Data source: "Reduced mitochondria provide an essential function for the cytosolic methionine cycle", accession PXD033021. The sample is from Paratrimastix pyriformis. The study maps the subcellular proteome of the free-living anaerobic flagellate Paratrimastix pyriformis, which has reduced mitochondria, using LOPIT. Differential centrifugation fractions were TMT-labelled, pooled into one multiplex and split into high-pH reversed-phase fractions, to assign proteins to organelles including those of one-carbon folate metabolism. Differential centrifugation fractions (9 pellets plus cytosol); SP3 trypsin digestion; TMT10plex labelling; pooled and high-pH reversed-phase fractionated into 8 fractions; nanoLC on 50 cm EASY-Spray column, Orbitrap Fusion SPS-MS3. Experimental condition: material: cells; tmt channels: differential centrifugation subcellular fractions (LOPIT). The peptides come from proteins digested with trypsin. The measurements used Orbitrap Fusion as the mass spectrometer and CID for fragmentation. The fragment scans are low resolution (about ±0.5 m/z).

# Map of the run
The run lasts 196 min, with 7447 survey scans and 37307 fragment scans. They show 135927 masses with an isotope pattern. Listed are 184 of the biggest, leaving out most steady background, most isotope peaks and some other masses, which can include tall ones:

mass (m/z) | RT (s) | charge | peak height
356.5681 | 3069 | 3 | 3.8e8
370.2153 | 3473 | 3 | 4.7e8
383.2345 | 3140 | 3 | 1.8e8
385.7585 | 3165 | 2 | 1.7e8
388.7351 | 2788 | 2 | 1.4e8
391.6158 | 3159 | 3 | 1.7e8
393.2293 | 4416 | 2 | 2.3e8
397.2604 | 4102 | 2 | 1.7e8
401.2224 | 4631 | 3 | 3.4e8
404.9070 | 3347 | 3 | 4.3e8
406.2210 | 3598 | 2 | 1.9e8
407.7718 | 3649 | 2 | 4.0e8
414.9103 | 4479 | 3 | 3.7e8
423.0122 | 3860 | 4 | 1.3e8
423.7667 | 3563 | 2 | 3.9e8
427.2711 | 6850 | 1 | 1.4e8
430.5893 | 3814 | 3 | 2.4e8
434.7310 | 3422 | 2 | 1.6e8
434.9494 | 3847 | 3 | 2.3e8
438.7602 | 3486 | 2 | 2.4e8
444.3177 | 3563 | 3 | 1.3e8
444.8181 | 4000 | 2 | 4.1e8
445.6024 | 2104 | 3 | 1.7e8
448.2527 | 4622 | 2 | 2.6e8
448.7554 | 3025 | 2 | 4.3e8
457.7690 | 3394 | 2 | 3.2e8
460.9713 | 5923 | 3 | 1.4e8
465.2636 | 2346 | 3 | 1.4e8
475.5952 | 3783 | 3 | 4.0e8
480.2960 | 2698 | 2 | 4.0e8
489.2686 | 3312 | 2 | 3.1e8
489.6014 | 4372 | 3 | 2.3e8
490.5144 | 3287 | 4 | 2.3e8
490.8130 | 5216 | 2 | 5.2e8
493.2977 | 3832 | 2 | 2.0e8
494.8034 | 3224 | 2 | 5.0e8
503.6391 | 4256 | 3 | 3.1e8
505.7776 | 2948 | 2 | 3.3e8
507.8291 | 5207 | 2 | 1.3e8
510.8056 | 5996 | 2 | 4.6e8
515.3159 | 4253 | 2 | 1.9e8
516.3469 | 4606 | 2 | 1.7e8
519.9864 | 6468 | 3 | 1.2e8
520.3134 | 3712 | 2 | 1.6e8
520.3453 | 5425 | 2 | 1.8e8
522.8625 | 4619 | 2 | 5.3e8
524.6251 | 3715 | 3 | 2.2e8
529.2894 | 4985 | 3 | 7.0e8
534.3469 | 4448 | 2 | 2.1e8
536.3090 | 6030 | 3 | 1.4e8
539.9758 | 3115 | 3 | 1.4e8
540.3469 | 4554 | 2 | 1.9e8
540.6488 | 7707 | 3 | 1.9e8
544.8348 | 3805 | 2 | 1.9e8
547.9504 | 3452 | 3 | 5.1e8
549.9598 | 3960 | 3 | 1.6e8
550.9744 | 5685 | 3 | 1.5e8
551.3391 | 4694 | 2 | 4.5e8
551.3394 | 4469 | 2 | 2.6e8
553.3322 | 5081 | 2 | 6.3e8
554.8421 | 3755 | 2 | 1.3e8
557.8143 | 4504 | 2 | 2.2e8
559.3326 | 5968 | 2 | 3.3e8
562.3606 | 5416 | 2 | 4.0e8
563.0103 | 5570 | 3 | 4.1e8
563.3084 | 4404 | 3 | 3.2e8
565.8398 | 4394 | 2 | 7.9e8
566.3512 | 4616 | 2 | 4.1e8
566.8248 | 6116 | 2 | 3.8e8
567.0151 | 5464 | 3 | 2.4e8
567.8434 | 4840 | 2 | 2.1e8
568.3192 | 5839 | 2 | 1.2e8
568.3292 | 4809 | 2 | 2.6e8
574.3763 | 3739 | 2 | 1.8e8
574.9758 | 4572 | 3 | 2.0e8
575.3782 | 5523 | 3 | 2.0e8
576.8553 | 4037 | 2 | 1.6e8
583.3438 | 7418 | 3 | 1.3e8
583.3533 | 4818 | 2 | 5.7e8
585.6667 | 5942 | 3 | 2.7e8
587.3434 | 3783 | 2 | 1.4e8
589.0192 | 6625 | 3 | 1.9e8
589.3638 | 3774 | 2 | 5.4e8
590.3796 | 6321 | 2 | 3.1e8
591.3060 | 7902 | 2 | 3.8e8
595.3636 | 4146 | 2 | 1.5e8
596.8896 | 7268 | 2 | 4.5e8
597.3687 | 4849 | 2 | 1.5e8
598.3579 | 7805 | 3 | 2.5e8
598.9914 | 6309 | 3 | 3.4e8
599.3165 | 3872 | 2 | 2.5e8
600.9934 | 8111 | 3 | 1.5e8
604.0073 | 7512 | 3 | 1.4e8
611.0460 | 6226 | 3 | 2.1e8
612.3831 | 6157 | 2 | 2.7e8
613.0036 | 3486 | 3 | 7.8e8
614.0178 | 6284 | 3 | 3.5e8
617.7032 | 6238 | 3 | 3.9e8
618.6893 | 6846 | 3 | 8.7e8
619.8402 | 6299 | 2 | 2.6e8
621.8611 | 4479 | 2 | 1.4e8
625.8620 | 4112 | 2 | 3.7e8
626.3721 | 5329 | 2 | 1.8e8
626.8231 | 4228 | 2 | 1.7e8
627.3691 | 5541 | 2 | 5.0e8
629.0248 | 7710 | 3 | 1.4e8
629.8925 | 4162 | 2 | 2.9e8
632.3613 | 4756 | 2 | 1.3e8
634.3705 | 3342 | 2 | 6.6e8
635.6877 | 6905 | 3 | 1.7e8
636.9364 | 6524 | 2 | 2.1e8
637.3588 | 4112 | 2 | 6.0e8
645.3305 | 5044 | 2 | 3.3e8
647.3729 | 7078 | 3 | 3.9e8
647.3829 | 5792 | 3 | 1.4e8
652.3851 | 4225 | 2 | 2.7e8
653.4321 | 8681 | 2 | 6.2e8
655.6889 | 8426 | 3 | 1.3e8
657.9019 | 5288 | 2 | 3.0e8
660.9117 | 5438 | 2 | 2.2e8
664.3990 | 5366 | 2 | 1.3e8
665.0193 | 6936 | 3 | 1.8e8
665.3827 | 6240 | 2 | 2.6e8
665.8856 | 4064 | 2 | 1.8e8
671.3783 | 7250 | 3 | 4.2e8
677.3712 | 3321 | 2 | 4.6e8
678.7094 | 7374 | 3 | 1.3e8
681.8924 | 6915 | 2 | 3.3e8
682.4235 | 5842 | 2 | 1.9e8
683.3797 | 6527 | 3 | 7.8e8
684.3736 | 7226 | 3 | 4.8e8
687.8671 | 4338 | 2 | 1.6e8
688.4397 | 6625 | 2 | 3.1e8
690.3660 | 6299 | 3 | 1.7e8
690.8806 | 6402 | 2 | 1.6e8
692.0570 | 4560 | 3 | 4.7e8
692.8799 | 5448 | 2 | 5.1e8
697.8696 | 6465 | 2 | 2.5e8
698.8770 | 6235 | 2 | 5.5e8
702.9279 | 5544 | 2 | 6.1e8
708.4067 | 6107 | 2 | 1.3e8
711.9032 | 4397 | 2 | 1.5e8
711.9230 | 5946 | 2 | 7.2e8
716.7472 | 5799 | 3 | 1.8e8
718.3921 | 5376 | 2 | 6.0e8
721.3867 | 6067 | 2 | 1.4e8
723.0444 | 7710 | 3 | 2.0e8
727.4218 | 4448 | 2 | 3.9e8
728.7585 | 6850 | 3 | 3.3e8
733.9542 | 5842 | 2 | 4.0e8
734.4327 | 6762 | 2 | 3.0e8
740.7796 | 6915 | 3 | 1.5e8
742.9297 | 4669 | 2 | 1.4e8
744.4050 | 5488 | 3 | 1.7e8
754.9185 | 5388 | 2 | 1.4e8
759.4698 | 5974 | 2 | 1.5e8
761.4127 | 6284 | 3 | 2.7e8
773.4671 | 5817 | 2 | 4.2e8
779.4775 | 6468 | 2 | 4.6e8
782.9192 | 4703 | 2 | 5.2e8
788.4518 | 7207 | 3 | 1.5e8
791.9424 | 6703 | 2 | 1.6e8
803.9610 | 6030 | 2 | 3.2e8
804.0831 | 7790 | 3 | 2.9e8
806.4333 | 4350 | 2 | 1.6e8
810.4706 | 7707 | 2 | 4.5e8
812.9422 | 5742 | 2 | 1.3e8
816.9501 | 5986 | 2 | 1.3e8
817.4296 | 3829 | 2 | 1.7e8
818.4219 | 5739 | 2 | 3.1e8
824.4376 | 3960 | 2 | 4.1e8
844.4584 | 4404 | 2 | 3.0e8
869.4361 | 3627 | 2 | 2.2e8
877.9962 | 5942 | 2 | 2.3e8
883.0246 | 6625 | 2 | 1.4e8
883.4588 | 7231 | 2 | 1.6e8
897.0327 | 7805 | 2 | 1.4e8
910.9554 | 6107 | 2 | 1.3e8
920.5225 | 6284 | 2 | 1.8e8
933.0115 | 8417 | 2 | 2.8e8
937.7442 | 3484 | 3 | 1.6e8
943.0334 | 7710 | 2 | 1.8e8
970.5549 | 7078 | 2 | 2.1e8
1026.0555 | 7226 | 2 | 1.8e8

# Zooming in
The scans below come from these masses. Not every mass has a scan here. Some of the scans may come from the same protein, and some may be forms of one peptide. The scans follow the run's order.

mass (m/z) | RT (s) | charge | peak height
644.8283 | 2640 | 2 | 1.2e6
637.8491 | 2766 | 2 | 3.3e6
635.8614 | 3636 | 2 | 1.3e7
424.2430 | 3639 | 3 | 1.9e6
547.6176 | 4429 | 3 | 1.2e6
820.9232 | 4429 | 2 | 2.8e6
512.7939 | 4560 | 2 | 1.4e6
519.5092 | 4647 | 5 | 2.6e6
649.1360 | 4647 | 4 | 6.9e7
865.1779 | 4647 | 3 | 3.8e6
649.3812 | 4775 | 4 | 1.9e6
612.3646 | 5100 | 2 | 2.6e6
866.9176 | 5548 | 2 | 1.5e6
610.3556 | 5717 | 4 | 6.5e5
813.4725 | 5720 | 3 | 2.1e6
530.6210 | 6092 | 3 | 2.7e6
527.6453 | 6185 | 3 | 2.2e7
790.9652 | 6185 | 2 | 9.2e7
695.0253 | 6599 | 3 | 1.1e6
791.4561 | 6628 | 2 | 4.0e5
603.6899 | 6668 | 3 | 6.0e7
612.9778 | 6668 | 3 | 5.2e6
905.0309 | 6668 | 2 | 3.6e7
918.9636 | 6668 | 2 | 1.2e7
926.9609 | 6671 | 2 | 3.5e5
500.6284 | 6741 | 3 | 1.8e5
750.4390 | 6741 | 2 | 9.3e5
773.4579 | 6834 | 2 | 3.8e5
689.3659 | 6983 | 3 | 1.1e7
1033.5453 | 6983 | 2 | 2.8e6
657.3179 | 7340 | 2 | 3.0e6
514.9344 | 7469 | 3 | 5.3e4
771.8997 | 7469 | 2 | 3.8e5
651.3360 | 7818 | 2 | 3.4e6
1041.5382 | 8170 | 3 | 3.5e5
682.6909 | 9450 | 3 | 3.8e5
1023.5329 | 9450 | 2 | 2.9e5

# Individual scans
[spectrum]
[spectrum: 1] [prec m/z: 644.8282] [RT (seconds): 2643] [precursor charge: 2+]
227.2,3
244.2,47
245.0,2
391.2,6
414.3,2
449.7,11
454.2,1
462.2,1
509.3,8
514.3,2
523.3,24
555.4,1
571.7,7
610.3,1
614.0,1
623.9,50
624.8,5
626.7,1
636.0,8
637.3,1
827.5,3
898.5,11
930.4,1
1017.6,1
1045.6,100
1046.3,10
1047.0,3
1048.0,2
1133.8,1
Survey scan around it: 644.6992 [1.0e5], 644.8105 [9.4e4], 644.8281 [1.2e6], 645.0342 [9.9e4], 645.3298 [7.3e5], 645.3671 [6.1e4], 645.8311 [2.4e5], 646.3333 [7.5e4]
Putative peptide: [TMT6plex]-SHTSGQAFPQ
Match probability: 99%
Alternative assignments: -
Source protein: Elongation factor 2 (PAPYR_8680, A0ABQ8UCI6)
What each peak is:
227.2 y2-NH3
244.2 y2
391.2 y3
449.7 b7²⁺
462.2 y4
523.3 b8²⁺
555.4 b3
571.7 b9²⁺
636.0 parent-H2O²⁺
827.5 b6
898.5 b7
1045.6 b8

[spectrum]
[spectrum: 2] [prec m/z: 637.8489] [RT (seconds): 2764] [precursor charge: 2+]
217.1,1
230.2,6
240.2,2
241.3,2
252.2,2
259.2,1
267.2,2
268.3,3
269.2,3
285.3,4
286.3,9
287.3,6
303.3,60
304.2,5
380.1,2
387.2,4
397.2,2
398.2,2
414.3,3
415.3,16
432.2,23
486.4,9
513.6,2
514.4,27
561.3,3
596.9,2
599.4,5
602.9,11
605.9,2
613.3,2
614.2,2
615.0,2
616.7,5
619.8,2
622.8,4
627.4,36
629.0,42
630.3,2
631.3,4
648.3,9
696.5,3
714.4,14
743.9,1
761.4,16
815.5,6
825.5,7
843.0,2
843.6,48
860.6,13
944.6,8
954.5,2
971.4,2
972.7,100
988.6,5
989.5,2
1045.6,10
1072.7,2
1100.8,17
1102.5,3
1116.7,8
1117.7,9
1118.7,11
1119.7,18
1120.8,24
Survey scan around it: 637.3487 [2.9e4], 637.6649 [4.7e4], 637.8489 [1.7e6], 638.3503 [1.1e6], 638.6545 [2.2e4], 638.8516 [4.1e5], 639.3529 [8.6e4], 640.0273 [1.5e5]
Putative peptide: [TMT6plex]-GQVISEEQR
Match probability: 99%
Alternative assignments: -
Source protein: Elongation factor 2 (PAPYR_8680, A0ABQ8UCI6)
What each peak is:
285.3 y2-H2O
286.3 y2-NH3
303.3 y2
387.2 a2
397.2 b2-H2O
414.3 y3-H2O
415.3 b2
432.2 y3
486.4 a3
514.4 b3
561.3 y4
599.4 a4
627.4 b4
629.0 parent-H2O²⁺
630.3 y5-H2O
631.3 y5-NH3
648.3 y5
696.5 b5-H2O
714.4 b5
761.4 y6
815.5 a6
825.5 b6-H2O
843.6 b6
860.6 y7
944.6 a7
972.7 b7
988.6 y8
989.5 y8 iso1
1072.7 a8
1100.8 b8

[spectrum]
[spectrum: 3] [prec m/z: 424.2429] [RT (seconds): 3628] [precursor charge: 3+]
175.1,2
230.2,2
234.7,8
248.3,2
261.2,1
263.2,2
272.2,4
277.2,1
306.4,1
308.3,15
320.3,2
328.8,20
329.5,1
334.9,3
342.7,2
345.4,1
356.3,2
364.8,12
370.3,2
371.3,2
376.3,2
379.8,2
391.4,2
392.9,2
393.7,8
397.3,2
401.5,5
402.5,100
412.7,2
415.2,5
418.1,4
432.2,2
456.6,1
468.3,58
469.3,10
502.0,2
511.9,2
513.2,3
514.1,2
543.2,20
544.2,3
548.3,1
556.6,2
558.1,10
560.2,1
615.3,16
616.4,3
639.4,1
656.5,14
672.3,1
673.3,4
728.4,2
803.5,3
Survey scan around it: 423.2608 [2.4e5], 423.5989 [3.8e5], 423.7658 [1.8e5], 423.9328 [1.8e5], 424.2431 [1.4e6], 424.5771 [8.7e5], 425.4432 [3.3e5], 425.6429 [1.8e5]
Putative peptide: [TMT6plex]-GAGQIM[Oxidation]PPVR
Match probability: 99%
Alternative assignments: -
Source protein: Elongation factor 2 (PAPYR_8680, A0ABQ8UCI6)
What each peak is:
175.1 y1
234.7 y4²⁺
308.3 y5²⁺
328.8 b5²⁺
364.8 y6²⁺
402.5 b6²⁺
415.2 b3
468.3 y4
469.3 y4 iso1
543.2 b4
544.2 b4 iso1
615.3 y5
616.4 y5 iso1
656.5 b5
728.4 y6
803.5 b6

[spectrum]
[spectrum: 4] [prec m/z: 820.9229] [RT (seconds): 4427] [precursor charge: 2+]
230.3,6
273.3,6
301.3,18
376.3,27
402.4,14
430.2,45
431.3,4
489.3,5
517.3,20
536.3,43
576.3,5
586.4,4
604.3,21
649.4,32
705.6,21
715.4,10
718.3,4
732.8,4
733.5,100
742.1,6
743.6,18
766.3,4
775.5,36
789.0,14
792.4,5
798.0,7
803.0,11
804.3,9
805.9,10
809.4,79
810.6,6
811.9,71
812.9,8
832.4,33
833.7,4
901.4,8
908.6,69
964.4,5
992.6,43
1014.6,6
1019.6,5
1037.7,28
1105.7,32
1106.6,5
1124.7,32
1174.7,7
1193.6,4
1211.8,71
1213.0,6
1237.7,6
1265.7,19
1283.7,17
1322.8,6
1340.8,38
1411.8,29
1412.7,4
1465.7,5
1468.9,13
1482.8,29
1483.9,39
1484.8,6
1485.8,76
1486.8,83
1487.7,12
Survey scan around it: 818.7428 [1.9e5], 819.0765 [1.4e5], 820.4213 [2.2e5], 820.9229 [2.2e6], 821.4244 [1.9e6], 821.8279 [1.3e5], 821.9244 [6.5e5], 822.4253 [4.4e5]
Putative peptide: [TMT6plex]-AESSEVC[Carbamidomethyl]LC[Carbamidomethyl]K[TMT6plex]
Match probability: 99%
Alternative assignments: -
Source protein: Elongation factor 2 (PAPYR_8680, A0ABQ8UCI6)
What each peak is:
273.3 a1
301.3 b1
376.3 y1
402.4 a2
430.2 b2
431.3 b2 iso1
489.3 a3
517.3 b3
536.3 y2
576.3 a4
586.4 b4-H2O
604.3 b4
649.4 y3
715.4 b5-H2O
733.5 b5
792.4 y4-NH3
809.4 y4
810.6 y4 iso1
811.9 parent-H2O²⁺
832.4 b6
908.6 y5
992.6 b7
1019.6 y6-H2O
1037.7 y6
1105.7 b8
1124.7 y7
1193.6 y8-H2O
1211.8 y8
1237.7 a9
1265.7 b9
1322.8 y9-H2O
1340.8 y9

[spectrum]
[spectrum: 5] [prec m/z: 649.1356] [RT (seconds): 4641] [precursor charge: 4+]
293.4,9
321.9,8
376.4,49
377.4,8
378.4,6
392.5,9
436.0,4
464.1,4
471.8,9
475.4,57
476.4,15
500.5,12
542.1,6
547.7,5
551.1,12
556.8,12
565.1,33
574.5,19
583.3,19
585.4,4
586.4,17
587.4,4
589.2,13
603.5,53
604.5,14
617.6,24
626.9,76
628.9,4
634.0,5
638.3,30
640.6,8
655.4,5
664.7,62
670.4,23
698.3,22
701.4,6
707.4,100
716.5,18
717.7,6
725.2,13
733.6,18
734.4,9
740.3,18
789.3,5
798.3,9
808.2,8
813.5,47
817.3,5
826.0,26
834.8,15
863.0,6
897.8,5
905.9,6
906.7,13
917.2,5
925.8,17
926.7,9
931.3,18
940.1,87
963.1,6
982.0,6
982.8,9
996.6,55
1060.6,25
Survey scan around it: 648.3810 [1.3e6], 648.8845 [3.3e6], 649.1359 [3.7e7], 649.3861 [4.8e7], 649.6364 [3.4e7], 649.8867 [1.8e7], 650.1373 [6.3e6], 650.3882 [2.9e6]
Putative peptide: [TMT6plex]-RGQVISEEQRPGTPLLQVK[TMT6plex]
Match probability: 99%
Alternative assignments: -
Source protein: Elongation factor 2 (PAPYR_8680, A0ABQ8UCI6)
What each peak is:
376.4 y1
377.4 y1 iso1
392.5 b5²⁺
436.0 b6²⁺
464.1 y6²⁺
471.8 b10³⁺
475.4 y2
476.4 y2 iso1
500.5 b7²⁺
565.1 b8²⁺
585.4 y3-H2O
586.4 y3-NH3
587.4 y3-NH3 iso1
589.2 b14³⁺
603.5 y3
604.5 y3 iso1
626.9 b15³⁺
628.9 b9²⁺
664.7 b16³⁺
670.4 b4
707.4 b10²⁺ or b17³⁺
716.5 y4
717.7 y4 iso1
733.6 y11²⁺
740.3 b18³⁺
798.3 y12²⁺
834.8 b13²⁺
926.7 y6
996.6 b16²⁺

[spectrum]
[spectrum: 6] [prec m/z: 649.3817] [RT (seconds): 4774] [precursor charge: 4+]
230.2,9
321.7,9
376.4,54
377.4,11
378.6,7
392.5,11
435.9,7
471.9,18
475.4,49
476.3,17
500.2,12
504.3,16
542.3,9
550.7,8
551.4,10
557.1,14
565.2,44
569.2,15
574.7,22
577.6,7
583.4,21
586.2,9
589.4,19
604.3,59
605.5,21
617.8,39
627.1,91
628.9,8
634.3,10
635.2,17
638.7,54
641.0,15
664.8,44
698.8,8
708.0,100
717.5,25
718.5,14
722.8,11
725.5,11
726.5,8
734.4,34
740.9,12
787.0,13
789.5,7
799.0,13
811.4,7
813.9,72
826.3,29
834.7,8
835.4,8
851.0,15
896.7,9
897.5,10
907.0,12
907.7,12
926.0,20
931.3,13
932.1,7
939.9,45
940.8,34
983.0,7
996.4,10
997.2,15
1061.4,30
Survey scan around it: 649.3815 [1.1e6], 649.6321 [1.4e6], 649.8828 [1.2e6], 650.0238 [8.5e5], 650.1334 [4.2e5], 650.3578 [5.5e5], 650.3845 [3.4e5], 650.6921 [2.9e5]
Against scan 5, the neutral mass is about 0.98 Da heavier. Shared peaks include scan 5's b9²⁺, b10³⁺, b13²⁺, b15³⁺, b16²⁺, b16³⁺, y1 and y2.
Putative peptide: [TMT6plex]-RGQVISEEQRPGTPLLQ[Deamidated]VK[TMT6plex]
Match probability: 98%
Alternative assignments: -
Source protein: Elongation factor 2 (PAPYR_8680, A0ABQ8UCI6)
What each peak is:
376.4 y1
377.4 y1 iso1
392.5 b5²⁺
435.9 b6²⁺
471.9 b10³⁺
475.4 y2
476.3 y2 iso1
565.2 b8²⁺
604.3 y3
605.5 y3 iso1
627.1 b15³⁺
628.9 b9²⁺
664.8 b16³⁺
717.5 y4
718.5 y4 iso1
734.4 y11²⁺
789.5 y12-H2O²⁺
834.7 b13²⁺
907.0 y14²⁺
939.9 b15²⁺
996.4 b16²⁺

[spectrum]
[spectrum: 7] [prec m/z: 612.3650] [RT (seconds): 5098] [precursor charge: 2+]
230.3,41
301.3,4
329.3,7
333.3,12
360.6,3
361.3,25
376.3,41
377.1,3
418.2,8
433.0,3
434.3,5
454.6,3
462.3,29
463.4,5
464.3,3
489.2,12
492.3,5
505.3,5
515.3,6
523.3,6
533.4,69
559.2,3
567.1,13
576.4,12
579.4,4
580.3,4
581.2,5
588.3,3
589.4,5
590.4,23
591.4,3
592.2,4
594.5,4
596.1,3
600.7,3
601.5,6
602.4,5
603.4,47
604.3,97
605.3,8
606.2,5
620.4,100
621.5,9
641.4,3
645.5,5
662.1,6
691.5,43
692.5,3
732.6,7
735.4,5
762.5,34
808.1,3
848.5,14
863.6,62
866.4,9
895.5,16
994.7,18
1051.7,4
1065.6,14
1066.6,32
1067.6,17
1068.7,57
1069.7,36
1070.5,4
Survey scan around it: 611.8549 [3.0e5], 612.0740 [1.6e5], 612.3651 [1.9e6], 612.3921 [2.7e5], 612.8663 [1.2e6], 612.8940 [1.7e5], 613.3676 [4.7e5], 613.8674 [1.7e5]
Putative peptide: [TMT6plex]-MTAAPFK[TMT6plex]
Match probability: 99%
Alternative assignments: -
Source protein: Elongation factor 2 (PAPYR_8680, A0ABQ8UCI6)
What each peak is:
333.3 a1
361.3 b1
376.3 y1
434.3 a2
462.3 b2
463.4 b2 iso1
515.3 b3-H2O
523.3 y2
533.4 b3
576.4 a4
603.4 parent-H2O²⁺
604.3 b4
605.3 b4 iso1
620.4 y3
621.5 y3 iso1
691.5 y4
692.5 y4 iso1
762.5 y5
848.5 b6
863.6 y6

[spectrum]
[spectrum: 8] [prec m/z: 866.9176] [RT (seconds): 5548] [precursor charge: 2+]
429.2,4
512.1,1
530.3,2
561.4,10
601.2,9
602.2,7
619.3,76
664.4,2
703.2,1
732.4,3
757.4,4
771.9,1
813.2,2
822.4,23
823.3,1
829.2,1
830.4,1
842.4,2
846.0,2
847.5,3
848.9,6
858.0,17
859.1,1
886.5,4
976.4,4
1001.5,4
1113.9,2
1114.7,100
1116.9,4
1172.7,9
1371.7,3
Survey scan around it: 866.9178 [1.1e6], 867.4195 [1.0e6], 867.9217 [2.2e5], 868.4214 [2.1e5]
Putative peptide: [TMT6plex]-TTEPVEDIPC[Carbamidomethyl]GNTA
Match probability: 90%
Alternative assignments: -
Source protein: Elongation factor 2 (PAPYR_8680, A0ABQ8UCI6)
What each peak is:
561.4 b3
601.2 y6-H2O
619.3 y6
732.4 y7
757.4 b5
847.5 y8
858.0 parent-H2O²⁺
886.5 b6
976.4 y9
1001.5 b7
1114.7 b8
1172.7 y11
1371.7 b10

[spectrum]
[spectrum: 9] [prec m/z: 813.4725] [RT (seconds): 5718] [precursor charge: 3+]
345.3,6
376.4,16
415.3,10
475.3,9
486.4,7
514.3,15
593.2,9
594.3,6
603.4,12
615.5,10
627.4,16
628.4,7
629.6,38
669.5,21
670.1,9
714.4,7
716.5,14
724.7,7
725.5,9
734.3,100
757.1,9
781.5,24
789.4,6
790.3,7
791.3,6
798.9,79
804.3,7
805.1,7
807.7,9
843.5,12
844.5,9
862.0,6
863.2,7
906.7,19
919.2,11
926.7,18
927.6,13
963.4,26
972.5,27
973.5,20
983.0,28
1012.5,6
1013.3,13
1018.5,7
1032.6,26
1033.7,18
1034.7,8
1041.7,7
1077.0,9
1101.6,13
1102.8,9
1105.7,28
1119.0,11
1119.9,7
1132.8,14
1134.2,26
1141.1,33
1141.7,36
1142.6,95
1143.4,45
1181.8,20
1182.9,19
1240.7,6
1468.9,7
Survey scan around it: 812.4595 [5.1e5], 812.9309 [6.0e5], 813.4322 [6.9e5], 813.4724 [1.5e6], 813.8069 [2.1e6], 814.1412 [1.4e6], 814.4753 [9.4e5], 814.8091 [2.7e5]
Against scan 6, the neutral mass is about 156.10 Da lighter. Shared peaks include scan 6's y1, y2, y11²⁺ and y14²⁺. Moved by the same mass, divided by the ion's charge: that scan's b13²⁺ to 757.1 (b12²⁺ here), b15²⁺ to 862.0 (b14²⁺ here).
Putative peptide: [TMT6plex]-GQVISEEQ[Deamidated]RPGTPLLQVK[TMT6plex]
Match probability: 98%
Alternative assignments: -
Source protein: Elongation factor 2 (PAPYR_8680, A0ABQ8UCI6)
What each peak is:
376.4 y1
415.3 b2
475.3 y2
486.4 a3
514.3 b3
603.4 y3
627.4 b4
628.4 b4 iso1
629.6 b9²⁺
714.4 b5
716.5 y4
734.3 y11²⁺
757.1 b12²⁺
798.9 y12²⁺
807.7 parent-H2O³⁺
843.5 b6
862.0 b14²⁺
863.2 y13²⁺
906.7 y14²⁺
926.7 y6
927.6 y6 iso1
963.4 y15²⁺
972.5 b7
973.5 b7 iso1
983.0 b16²⁺
1012.5 y16²⁺
1032.6 b17²⁺
1077.0 y17²⁺
1101.6 b8
1102.8 b8 iso1
1181.8 y9
1182.9 y9 iso1
1240.7 b9-NH3

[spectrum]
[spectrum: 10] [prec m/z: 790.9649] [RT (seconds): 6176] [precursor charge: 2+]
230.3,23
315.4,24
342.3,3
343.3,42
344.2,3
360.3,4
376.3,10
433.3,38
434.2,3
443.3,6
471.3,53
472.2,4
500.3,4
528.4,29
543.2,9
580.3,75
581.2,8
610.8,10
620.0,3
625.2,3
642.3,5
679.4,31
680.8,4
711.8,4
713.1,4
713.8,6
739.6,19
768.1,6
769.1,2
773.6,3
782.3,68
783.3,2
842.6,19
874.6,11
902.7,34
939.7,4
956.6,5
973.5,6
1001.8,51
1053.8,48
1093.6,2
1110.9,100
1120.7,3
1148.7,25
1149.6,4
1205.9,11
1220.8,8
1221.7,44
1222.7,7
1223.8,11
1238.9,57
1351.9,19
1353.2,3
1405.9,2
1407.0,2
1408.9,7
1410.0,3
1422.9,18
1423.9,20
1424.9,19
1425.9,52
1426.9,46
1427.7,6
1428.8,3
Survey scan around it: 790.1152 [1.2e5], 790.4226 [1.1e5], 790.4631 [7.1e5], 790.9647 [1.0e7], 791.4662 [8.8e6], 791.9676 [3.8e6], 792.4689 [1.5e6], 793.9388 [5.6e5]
Putative peptide: [TMT6plex]-IQGPNYVFGK[TMT6plex]
Match probability: 99%
Alternative assignments: -
Source protein: Elongation factor 2 (PAPYR_8680, A0ABQ8UCI6)
What each peak is:
315.4 a1
343.3 b1
376.3 y1
433.3 y2
434.2 y2 iso1
443.3 a2
471.3 b2
472.2 b2 iso1
500.3 a3
528.4 b3
580.3 y3
581.2 y3 iso1
620.0 y9²⁺
679.4 y4
739.6 b5
782.3 parent-H2O²⁺
842.6 y5
874.6 a6
902.7 b6
956.6 y6
973.5 a7
1001.8 b7
1053.8 y7
1093.6 y8-NH3
1110.9 y8
1120.7 a8
1148.7 b8
1149.6 b8 iso1
1205.9 b9
1220.8 y9-H2O
1238.9 y9

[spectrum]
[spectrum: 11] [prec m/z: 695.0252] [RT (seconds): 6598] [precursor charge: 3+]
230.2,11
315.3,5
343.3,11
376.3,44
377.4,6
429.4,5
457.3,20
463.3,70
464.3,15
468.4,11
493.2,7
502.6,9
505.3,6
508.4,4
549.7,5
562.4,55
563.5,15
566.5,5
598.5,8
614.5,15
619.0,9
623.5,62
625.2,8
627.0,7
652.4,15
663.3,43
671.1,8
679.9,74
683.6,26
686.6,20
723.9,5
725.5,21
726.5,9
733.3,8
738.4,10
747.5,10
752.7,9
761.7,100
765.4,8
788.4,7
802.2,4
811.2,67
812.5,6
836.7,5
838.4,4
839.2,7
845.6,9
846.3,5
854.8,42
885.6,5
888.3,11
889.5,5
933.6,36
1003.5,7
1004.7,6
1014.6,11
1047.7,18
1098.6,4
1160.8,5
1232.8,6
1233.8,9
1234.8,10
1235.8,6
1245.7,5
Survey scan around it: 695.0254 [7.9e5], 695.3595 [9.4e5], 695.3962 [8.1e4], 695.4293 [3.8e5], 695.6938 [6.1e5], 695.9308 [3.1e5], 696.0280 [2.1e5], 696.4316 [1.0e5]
Putative peptide: [TMT6plex]-NC[Carbamidomethyl]DPN[Deamidated]GPLM[Oxidation]LYVSK[TMT6plex]
Match probability: 60%
Alternative assignments: [TMT6plex]-N[Deamidated]C[Carbamidomethyl]DPNGPLM[Oxidation]LYVSK[TMT6plex] - 35%
Localization is not certain.
Source protein: Elongation factor 2 (PAPYR_8680, A0ABQ8UCI6)
What each peak is, assuming the first:
376.3 y1
377.4 y1 iso1
463.3 y2
464.3 y2 iso1
562.4 y3
563.5 y3 iso1
598.5 y8²⁺
614.5 b9-H2O²⁺
623.5 b9²⁺
627.0 y9²⁺
671.1 b10-H2O²⁺
679.9 b10²⁺
723.9 y11-H2O²⁺
725.5 y4
726.5 y4 iso1
761.7 b11²⁺
811.2 b12²⁺
838.4 y5
845.6 b13-H2O²⁺
854.8 b13²⁺
888.3 b6
889.5 b6 iso1

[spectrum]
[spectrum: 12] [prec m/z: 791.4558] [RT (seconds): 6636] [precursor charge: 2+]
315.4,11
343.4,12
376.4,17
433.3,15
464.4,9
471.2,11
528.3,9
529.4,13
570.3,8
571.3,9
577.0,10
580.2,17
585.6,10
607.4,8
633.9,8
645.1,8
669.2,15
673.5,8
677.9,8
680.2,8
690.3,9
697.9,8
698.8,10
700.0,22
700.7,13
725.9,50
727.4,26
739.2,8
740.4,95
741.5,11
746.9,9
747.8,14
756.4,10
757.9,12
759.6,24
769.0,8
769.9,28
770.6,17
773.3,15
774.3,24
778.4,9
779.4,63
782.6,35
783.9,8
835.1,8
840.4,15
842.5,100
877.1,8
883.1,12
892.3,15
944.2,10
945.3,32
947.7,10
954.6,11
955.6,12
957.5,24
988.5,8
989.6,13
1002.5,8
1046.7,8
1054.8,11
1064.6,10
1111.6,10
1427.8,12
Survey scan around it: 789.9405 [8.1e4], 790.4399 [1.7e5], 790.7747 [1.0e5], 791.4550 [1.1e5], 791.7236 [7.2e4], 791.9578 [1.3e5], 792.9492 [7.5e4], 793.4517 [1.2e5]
Compared with scan 10, this peptide measures about 0.98 Da heavier. Shared peaks include that scan's b1, b2, b3, y1, y2, y3 and y5.
Putative peptide: [TMT6plex]-IQGPN[Deamidated]YVFGK[TMT6plex]
Match probability: 99%
Alternative assignments: -
Source protein: Elongation factor 2 (PAPYR_8680, A0ABQ8UCI6)
What each peak is:
315.4 a1
343.4 b1
376.4 y1
433.3 y2
471.2 b2
528.3 b3
580.2 y3
607.4 b4-H2O
740.4 b5
741.5 b5 iso1
782.6 parent-H2O²⁺
842.5 y5
957.5 y6
1002.5 b7
1111.6 y8

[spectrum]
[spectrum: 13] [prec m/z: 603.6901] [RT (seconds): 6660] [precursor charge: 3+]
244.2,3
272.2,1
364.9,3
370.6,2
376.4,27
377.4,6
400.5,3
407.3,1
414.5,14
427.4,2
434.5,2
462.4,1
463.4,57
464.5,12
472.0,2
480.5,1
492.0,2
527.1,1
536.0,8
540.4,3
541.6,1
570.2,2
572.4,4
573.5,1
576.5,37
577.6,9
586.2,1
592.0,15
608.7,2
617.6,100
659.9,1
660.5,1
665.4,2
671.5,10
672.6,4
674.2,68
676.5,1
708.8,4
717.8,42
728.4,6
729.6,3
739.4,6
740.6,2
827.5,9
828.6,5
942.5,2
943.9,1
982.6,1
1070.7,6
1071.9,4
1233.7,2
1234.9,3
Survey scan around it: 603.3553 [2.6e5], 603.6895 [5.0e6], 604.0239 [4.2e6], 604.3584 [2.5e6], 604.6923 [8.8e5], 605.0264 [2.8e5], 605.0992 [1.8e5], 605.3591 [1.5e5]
Putative peptide: [TMT6plex]-TAGLVGVDQYISK[TMT6plex]
Match probability: 99%
Alternative assignments: -
Source protein: Elongation factor 2 (PAPYR_8680, A0ABQ8UCI6)
What each peak is:
364.9 b6²⁺
376.4 y1
377.4 y1 iso1
414.5 b7²⁺
463.4 y2
464.5 y2 iso1
472.0 b8²⁺
492.0 y6²⁺
536.0 b9²⁺
570.2 y8²⁺
572.4 b4
573.5 b4 iso1
576.5 y3
577.6 y3 iso1
617.6 b10²⁺
671.5 b5
672.6 b5 iso1
674.2 b11²⁺
717.8 b12²⁺
728.4 b6
729.6 b6 iso1
739.4 y4
740.6 y4 iso1
827.5 b7
828.6 b7 iso1
942.5 b8
982.6 y6
1070.7 b9
1071.9 b9 iso1
1233.7 b10

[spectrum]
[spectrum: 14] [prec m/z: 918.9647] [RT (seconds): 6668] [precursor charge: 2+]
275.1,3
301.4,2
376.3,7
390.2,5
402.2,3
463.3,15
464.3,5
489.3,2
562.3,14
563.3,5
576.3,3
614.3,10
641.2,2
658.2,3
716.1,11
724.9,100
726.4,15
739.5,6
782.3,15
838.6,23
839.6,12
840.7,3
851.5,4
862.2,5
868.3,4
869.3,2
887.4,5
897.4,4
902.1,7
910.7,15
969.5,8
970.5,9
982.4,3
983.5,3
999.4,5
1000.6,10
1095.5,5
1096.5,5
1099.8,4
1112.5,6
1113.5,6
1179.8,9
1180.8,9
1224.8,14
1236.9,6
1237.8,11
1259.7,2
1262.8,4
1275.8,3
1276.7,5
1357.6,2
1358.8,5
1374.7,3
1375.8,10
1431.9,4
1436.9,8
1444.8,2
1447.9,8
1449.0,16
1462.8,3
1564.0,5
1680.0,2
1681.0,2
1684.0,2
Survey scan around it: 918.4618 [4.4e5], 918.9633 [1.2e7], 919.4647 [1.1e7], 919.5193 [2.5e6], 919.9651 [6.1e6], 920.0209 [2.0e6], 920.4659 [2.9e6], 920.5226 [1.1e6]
Putative peptide: NC[Carbamidomethyl]DPNGPLMLYVSK[TMT6plex]
Match probability: 99%
Alternative assignments: -
Source protein: Elongation factor 2 (PAPYR_8680, A0ABQ8UCI6)
What each peak is:
275.1 b2
376.3 y1
390.2 b3
463.3 y2
464.3 y2 iso1
562.3 y3
563.3 y3 iso1
641.2 b6-NH3
658.2 b6
782.3 y12²⁺
838.6 y5
839.6 y5 iso1
851.5 b8-NH3
868.3 b8
869.3 b8 iso1
969.5 y6
982.4 b9-NH3
999.4 b9
1095.5 b10-NH3
1112.5 b10
1179.8 y8
1236.9 y9
1357.6 b12-NH3
1374.7 b12
1444.8 b13-NH3
1447.9 y11

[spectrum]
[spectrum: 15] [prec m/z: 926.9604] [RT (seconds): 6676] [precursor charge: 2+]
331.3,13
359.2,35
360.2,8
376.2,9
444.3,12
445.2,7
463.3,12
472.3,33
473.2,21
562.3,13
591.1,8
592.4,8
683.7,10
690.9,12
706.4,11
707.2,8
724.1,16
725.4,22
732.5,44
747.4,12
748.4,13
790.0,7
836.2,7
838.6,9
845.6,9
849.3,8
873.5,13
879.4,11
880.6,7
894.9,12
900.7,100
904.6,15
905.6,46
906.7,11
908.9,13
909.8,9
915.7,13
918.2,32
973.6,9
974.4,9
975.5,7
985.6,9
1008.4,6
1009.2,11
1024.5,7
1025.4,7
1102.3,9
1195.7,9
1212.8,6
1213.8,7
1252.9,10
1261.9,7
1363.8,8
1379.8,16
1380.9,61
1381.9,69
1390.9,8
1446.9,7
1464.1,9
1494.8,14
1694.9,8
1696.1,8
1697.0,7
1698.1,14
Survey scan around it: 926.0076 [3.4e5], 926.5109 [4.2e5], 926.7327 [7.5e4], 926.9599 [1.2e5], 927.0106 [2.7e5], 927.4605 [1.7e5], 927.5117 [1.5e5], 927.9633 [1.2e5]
Against scan 14, the neutral mass is about 15.99 Da heavier. The peaks in common include scan 14's y1, y2, y3 and y5. Shifted by that mass, divided by the ion's charge: that scan's y6 to 985.6, y8 to 1195.7, y9 to 1252.9, y12²⁺ to 790.0.
Putative peptide: NC[Carbamidomethyl]DPNGPLM[Oxidation]LYVSK[TMT6plex]
Match probability: 99%
Alternative assignments: -
Source protein: Elongation factor 2 (PAPYR_8680, A0ABQ8UCI6)
What each peak is:
359.2 y1-NH3
360.2 y1-NH3 iso1
376.2 y1
463.3 y2
562.3 y3
725.4 y4
732.5 y11²⁺
790.0 y12²⁺
838.6 y5
918.2 parent-H2O²⁺
985.6 y6
1195.7 y8
1252.9 y9
1446.9 y11-NH3

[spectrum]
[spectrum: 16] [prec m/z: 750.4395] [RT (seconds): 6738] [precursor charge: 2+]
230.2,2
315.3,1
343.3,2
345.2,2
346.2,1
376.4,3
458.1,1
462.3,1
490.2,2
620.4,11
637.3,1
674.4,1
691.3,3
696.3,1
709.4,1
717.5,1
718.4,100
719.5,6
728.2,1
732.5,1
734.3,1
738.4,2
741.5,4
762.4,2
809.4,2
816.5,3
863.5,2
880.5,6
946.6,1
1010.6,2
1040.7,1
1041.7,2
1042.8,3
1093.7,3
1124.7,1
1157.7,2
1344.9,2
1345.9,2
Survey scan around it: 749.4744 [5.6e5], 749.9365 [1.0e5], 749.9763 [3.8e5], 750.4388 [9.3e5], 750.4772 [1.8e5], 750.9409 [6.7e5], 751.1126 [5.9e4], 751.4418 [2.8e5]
Against scan 7, this peptide measures about 276.15 Da heavier. Recurring here: that scan's y1, y3 and y4. Moved by the same mass: scan 7's b1 to 637.3 (b3 here), b2 to 738.4 (b4 here), b3 to 809.4 (b5 here), b4 to 880.5 (b6 here).
Putative peptide: [TMT6plex]-IFM[Oxidation]TAAPFK[TMT6plex]
Match probability: 99%
Alternative assignments: -
Source protein: Elongation factor 2 (PAPYR_8680, A0ABQ8UCI6)
What each peak is:
343.3 b1
376.4 y1
462.3 a2
490.2 b2
620.4 y3
637.3 b3
691.3 y4
738.4 b4
741.5 parent-H2O²⁺
809.4 b5
880.5 b6
1010.6 y7
1157.7 y8

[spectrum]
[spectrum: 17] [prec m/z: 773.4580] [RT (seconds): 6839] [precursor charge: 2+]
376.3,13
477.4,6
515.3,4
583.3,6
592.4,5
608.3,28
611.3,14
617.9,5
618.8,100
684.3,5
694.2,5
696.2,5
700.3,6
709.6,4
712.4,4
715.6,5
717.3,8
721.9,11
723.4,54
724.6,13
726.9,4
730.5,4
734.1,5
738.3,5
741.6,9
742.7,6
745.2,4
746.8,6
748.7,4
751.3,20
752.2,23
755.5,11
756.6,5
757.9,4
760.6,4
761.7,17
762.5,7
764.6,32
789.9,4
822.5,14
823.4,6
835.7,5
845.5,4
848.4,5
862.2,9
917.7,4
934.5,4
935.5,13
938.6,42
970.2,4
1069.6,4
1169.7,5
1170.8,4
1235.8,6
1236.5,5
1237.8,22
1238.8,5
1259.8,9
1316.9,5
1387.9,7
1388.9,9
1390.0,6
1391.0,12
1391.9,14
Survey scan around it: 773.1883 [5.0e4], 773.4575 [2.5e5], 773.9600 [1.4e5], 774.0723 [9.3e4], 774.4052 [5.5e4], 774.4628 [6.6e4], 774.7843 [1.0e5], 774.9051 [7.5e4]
Putative peptide: [TMT6plex]-GPNLLVDMTK[TMT6plex]
Match probability: 99%
Alternative assignments: -
Source protein: Elongation factor 2 (PAPYR_8680, A0ABQ8UCI6)
What each peak is:
376.3 y1
477.4 y2
583.3 a4
608.3 y3
611.3 b4
723.4 y4
724.6 y4 iso1
764.6 parent-H2O²⁺
822.5 y5
935.5 y6
938.6 b7
1069.6 b8
1259.8 y9

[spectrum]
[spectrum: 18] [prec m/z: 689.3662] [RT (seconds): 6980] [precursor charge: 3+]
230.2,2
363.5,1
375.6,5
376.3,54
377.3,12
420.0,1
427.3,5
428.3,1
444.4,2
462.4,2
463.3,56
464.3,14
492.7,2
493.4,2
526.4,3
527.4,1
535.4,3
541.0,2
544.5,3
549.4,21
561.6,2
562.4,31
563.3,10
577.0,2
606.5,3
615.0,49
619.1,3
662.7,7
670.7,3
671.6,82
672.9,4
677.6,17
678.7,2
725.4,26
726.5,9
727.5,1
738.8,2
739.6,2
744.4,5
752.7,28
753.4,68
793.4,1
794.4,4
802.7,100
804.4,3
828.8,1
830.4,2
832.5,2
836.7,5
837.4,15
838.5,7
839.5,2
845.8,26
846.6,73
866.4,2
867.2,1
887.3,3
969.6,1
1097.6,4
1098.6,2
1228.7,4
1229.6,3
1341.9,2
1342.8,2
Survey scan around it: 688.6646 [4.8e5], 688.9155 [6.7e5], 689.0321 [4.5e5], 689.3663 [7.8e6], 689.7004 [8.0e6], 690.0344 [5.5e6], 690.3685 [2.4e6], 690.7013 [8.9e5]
Relative to scan 14, the neutral mass is about 229.16 Da heavier. The peaks in common include scan 14's y1, y2, y3 and y6. Shifted by that mass: that scan's b6 to 887.3, b8 to 1097.6, b9 to 1228.7.
Putative peptide: [TMT6plex]-NC[Carbamidomethyl]DPNGPLMLYVSK[TMT6plex]
Match probability: 99%
Alternative assignments: -
Source protein: Elongation factor 2 (PAPYR_8680, A0ABQ8UCI6)
What each peak is:
376.3 y1
377.3 y1 iso1
463.3 y2
464.3 y2 iso1
492.7 b7²⁺
549.4 b8²⁺
562.4 y3
563.3 y3 iso1
615.0 b9²⁺
671.6 b10²⁺
725.4 y4
726.5 y4 iso1
752.7 b11²⁺
802.7 b12²⁺
830.4 b5
845.8 b13²⁺
887.3 b6
969.6 y6
1097.6 b8
1098.6 b8 iso1
1228.7 b9
1229.6 b9 iso1

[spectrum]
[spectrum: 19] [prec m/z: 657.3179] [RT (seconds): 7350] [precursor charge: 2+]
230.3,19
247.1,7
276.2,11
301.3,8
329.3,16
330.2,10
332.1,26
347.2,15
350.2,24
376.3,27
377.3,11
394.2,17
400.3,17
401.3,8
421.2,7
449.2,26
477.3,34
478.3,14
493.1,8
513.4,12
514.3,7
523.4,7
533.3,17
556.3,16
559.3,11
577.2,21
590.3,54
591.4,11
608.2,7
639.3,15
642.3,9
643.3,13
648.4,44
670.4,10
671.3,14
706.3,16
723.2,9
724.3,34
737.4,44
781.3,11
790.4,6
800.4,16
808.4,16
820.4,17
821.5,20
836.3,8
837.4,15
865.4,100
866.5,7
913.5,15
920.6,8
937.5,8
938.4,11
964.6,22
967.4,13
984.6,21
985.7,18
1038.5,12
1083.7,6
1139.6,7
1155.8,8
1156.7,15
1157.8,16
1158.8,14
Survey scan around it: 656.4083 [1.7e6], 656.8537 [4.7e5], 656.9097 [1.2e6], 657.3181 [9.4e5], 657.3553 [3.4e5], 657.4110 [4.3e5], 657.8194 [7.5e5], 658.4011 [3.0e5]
Putative peptide: DSFVGAFGWATR
Match probability: 99%
Alternative assignments: -
Source protein: Elongation factor 2 (PAPYR_8680, A0ABQ8UCI6)
What each peak is:
276.2 y2
332.1 b3-H2O
347.2 y3
350.2 b3
421.2 a4
449.2 b4
533.3 y4
556.3 y10²⁺
559.3 b6-H2O
577.2 b6
590.3 y5
591.4 y5 iso1
648.4 parent-H2O²⁺
706.3 b7-H2O
724.3 b7
737.4 y6
781.3 b8
790.4 y7-H2O
808.4 y7
865.4 y8
866.5 y8 iso1
964.6 y9
967.4 b9
1038.5 b10
1139.6 b11

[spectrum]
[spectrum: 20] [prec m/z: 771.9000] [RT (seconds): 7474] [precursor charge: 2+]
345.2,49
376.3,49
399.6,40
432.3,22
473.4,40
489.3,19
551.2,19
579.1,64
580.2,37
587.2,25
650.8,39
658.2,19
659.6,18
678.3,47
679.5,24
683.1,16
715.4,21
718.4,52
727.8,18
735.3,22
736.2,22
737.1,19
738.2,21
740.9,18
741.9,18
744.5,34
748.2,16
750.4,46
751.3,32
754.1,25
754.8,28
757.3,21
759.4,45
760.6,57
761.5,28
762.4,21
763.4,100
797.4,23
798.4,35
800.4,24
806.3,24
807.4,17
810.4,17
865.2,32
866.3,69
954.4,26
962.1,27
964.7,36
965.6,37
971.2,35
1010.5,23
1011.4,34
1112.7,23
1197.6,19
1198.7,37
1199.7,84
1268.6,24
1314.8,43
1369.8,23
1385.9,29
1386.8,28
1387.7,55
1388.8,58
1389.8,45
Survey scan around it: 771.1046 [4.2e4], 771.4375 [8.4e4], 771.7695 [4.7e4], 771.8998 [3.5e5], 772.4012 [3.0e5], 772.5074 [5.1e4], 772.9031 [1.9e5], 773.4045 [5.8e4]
Relative to scan 19, this peptide measures about 229.16 Da heavier. Recurring here: scan 19's y8 and y9. Shifted by that mass: that scan's b3 to 579.1, b4 to 678.3, b6 to 806.3, b8 to 1010.5.
Putative peptide: [TMT6plex]-DSFVGAFGWATR
Match probability: 99%
Alternative assignments: -
Source protein: Elongation factor 2 (PAPYR_8680, A0ABQ8UCI6)
What each peak is:
345.2 b1
432.3 b2
551.2 a3
579.1 b3
678.3 b4
679.5 b4 iso1
735.3 b5
806.3 b6
865.2 y8
964.7 y9
1010.5 b8
1198.7 y11

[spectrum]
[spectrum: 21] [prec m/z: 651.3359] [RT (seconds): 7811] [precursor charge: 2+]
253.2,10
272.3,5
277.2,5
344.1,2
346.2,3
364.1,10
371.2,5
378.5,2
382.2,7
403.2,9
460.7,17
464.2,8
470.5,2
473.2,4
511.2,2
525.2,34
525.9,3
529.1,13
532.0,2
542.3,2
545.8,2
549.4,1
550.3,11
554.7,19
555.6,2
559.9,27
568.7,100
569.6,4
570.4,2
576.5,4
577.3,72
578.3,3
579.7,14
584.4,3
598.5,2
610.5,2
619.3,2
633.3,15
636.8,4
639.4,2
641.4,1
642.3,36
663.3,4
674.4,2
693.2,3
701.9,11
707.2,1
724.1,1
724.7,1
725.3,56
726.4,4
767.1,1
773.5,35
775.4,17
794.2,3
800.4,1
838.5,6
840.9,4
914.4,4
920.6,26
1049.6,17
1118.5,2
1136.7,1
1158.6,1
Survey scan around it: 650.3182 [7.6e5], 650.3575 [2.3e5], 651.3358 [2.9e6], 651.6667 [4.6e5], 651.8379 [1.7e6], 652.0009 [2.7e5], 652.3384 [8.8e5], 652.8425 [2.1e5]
Putative peptide: [TMT6plex]-AYLPVM[Oxidation]ESF
Match probability: 99%
Alternative assignments: -
Source protein: Elongation factor 2 (PAPYR_8680, A0ABQ8UCI6)
What each peak is:
253.2 y2
364.1 y3-H2O
382.2 y3
464.2 b2
529.1 y4
577.3 b3
578.3 b3 iso1
642.3 parent-H2O²⁺
674.4 b4
725.3 y6
726.4 y6 iso1
773.5 b5
838.5 y7
920.6 b6
1049.6 b7

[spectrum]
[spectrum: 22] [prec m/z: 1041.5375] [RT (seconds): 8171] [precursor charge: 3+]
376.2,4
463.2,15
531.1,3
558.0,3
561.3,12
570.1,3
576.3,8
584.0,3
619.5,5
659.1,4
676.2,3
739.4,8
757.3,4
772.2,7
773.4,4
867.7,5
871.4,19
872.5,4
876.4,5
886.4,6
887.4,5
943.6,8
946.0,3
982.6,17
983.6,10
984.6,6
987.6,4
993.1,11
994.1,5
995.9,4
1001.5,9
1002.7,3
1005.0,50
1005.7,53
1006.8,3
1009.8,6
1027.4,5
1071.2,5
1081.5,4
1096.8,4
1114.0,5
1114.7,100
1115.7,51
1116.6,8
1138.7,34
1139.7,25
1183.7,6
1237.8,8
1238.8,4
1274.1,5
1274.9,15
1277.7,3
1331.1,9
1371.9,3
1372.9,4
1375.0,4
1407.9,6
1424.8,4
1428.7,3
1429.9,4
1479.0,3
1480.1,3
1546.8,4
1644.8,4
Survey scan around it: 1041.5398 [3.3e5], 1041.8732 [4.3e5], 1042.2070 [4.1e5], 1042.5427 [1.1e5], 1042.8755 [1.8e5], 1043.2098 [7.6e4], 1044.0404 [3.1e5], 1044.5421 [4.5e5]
Relative to scan 13, the neutral mass is about 1313.54 Da heavier. Recurring here: scan 13's y1, y2, y3, y4 and y6. Shifted by that mass, divided by the ion's charge: scan 13's b7²⁺ to 1071.2 (b19²⁺ here), b11²⁺ to 1331.1 (b23²⁺ here).
Putative peptide: [TMT6plex]-TTEPVEDIPC[Carbamidomethyl]GN[Deamidated]TAGLVGVDQYISK[TMT6plex]
Match probability: 95%
Alternative assignments: -
Source protein: Elongation factor 2 (PAPYR_8680, A0ABQ8UCI6)
What each peak is:
376.2 y1
463.2 y2
561.3 b3
576.3 y3
619.5 y9²⁺
739.4 y4
757.3 b5
886.4 b6
943.6 b16²⁺
982.6 y6
983.6 y6 iso1
993.1 b17²⁺
1001.5 b7
1002.7 b7 iso1
1005.0 y17²⁺
1071.2 b19²⁺
1081.5 y7
1114.7 b8
1115.7 b8 iso1
1138.7 y8
1139.7 y8 iso1
1237.8 y9
1238.8 y9 iso1
1331.1 b23²⁺
1371.9 b10
1407.9 y11
1428.7 b11
1429.9 b11 iso1
1479.0 y12
1480.1 y12 iso1
1644.8 b13

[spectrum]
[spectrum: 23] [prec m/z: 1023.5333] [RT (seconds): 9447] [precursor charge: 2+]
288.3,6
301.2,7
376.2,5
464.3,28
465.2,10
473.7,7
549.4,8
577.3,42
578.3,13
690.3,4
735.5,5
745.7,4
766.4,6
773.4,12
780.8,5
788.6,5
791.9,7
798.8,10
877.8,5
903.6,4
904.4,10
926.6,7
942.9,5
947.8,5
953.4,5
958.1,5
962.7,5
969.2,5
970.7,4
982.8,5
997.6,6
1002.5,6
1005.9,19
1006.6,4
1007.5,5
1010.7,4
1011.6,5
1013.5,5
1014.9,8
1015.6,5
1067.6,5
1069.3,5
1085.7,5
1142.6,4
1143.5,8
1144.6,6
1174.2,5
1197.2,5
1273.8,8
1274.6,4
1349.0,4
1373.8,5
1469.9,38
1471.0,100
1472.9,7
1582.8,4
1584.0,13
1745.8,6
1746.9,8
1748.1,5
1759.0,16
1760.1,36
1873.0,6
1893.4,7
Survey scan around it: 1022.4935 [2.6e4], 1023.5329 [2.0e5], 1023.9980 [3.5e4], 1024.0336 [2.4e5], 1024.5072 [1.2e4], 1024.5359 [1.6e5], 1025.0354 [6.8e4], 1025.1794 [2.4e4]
Against scan 21, the neutral mass is about 744.39 Da heavier. Recurring here: scan 21's b2, b3 and b5. Moved by the same mass: that scan's y4 to 1273.8 (y11 here), y6 to 1469.9 (y13 here), y7 to 1582.8 (y14 here).
Putative peptide: [TMT6plex]-AYLPVMESFGFTADLR
Match probability: 99%
Alternative assignments: -
Source protein: Elongation factor 2 (PAPYR_8680, A0ABQ8UCI6)
What each peak is:
288.3 y2
301.2 b1
464.3 b2
465.2 b2 iso1
549.4 a3
577.3 b3
578.3 b3 iso1
735.5 y13²⁺
773.4 b5
791.9 y14²⁺
904.4 b6
926.6 y8
1013.5 y9
1014.9 parent-H2O²⁺
1015.6 b7-H2O
1142.6 y10
1273.8 y11
1274.6 y11 iso1
1469.9 y13
1582.8 y14
1745.8 y15
1759.0 b14

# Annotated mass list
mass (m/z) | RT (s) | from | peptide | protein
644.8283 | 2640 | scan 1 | [TMT6plex]-SHTSGQAFPQ | Elongation factor 2 (A0ABQ8UCI6)
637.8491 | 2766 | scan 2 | [TMT6plex]-GQVISEEQR | Elongation factor 2 (A0ABQ8UCI6)
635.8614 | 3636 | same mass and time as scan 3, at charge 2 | [TMT6plex]-GAGQIM[Oxidation]PPVR | Elongation factor 2 (A0ABQ8UCI6)
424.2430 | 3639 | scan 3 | [TMT6plex]-GAGQIM[Oxidation]PPVR | Elongation factor 2 (A0ABQ8UCI6)
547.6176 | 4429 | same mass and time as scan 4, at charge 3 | [TMT6plex]-AESSEVC[Carbamidomethyl]LC[Carbamidomethyl]K[TMT6plex] | Elongation factor 2 (A0ABQ8UCI6)
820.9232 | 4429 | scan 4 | [TMT6plex]-AESSEVC[Carbamidomethyl]LC[Carbamidomethyl]K[TMT6plex] | Elongation factor 2 (A0ABQ8UCI6)
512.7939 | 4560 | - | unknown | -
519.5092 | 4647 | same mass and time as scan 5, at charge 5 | [TMT6plex]-RGQVISEEQRPGTPLLQVK[TMT6plex] | Elongation factor 2 (A0ABQ8UCI6)
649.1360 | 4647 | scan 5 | [TMT6plex]-RGQVISEEQRPGTPLLQVK[TMT6plex] | Elongation factor 2 (A0ABQ8UCI6)
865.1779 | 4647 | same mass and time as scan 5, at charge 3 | [TMT6plex]-RGQVISEEQRPGTPLLQVK[TMT6plex] | Elongation factor 2 (A0ABQ8UCI6)
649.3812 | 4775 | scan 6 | [TMT6plex]-RGQVISEEQRPGTPLLQ[Deamidated]VK[TMT6plex] | Elongation factor 2 (A0ABQ8UCI6)
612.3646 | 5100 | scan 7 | [TMT6plex]-MTAAPFK[TMT6plex] | Elongation factor 2 (A0ABQ8UCI6)
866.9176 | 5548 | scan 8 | [TMT6plex]-TTEPVEDIPC[Carbamidomethyl]GNTA | Elongation factor 2 (A0ABQ8UCI6)
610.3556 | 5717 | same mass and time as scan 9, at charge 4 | [TMT6plex]-GQVISEEQ[Deamidated]RPGTPLLQVK[TMT6plex] | Elongation factor 2 (A0ABQ8UCI6)
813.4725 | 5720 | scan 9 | [TMT6plex]-GQVISEEQ[Deamidated]RPGTPLLQVK[TMT6plex] | Elongation factor 2 (A0ABQ8UCI6)
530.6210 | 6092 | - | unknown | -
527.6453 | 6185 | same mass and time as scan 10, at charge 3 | [TMT6plex]-IQGPNYVFGK[TMT6plex] | Elongation factor 2 (A0ABQ8UCI6)
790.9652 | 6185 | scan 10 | [TMT6plex]-IQGPNYVFGK[TMT6plex] | Elongation factor 2 (A0ABQ8UCI6)
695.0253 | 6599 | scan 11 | [TMT6plex]-NC[Carbamidomethyl]DPN[Deamidated]GPLM[Oxidation]LYVSK[TMT6plex] (site uncertain) | Elongation factor 2 (A0ABQ8UCI6)
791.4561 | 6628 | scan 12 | [TMT6plex]-IQGPN[Deamidated]YVFGK[TMT6plex] | Elongation factor 2 (A0ABQ8UCI6)
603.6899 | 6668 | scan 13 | [TMT6plex]-TAGLVGVDQYISK[TMT6plex] | Elongation factor 2 (A0ABQ8UCI6)
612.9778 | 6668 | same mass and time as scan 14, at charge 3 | NC[Carbamidomethyl]DPNGPLMLYVSK[TMT6plex] | Elongation factor 2 (A0ABQ8UCI6)
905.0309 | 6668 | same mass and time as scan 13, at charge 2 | [TMT6plex]-TAGLVGVDQYISK[TMT6plex] | Elongation factor 2 (A0ABQ8UCI6)
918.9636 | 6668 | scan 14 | NC[Carbamidomethyl]DPNGPLMLYVSK[TMT6plex] | Elongation factor 2 (A0ABQ8UCI6)
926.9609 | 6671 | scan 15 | NC[Carbamidomethyl]DPNGPLM[Oxidation]LYVSK[TMT6plex] | Elongation factor 2 (A0ABQ8UCI6)
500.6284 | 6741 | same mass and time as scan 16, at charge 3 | [TMT6plex]-IFM[Oxidation]TAAPFK[TMT6plex] | Elongation factor 2 (A0ABQ8UCI6)
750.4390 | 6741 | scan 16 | [TMT6plex]-IFM[Oxidation]TAAPFK[TMT6plex] | Elongation factor 2 (A0ABQ8UCI6)
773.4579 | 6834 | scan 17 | [TMT6plex]-GPNLLVDMTK[TMT6plex] | Elongation factor 2 (A0ABQ8UCI6)
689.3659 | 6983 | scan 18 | [TMT6plex]-NC[Carbamidomethyl]DPNGPLMLYVSK[TMT6plex] | Elongation factor 2 (A0ABQ8UCI6)
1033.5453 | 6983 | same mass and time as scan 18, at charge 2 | [TMT6plex]-NC[Carbamidomethyl]DPNGPLMLYVSK[TMT6plex] | Elongation factor 2 (A0ABQ8UCI6)
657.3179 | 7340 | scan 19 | DSFVGAFGWATR | Elongation factor 2 (A0ABQ8UCI6)
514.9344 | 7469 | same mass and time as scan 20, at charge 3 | [TMT6plex]-DSFVGAFGWATR | Elongation factor 2 (A0ABQ8UCI6)
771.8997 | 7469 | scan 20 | [TMT6plex]-DSFVGAFGWATR | Elongation factor 2 (A0ABQ8UCI6)
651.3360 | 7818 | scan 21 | [TMT6plex]-AYLPVM[Oxidation]ESF | Elongation factor 2 (A0ABQ8UCI6)
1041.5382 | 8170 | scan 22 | [TMT6plex]-TTEPVEDIPC[Carbamidomethyl]GN[Deamidated]TAGLVGVDQYISK[TMT6plex] | Elongation factor 2 (A0ABQ8UCI6)
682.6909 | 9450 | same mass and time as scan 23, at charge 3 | [TMT6plex]-AYLPVMESFGFTADLR | Elongation factor 2 (A0ABQ8UCI6)
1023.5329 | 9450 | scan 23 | [TMT6plex]-AYLPVMESFGFTADLR | Elongation factor 2 (A0ABQ8UCI6)

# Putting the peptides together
- Scans 1, 2, 3, 4, 5, 6, 7, 8, 9, 10, 11, 12, 13, 14, 15, 16, 17, 18, 19, 20, 21, 22 and 23: 17 peptides of Elongation factor 2 (PAPYR_8680, A0ABQ8UCI6). These scans cover residues 432-445, 473-482, 501-525, 629-638, 646-654, 702-711, 721-732, 761-770 and 811-855 of its 902 residues.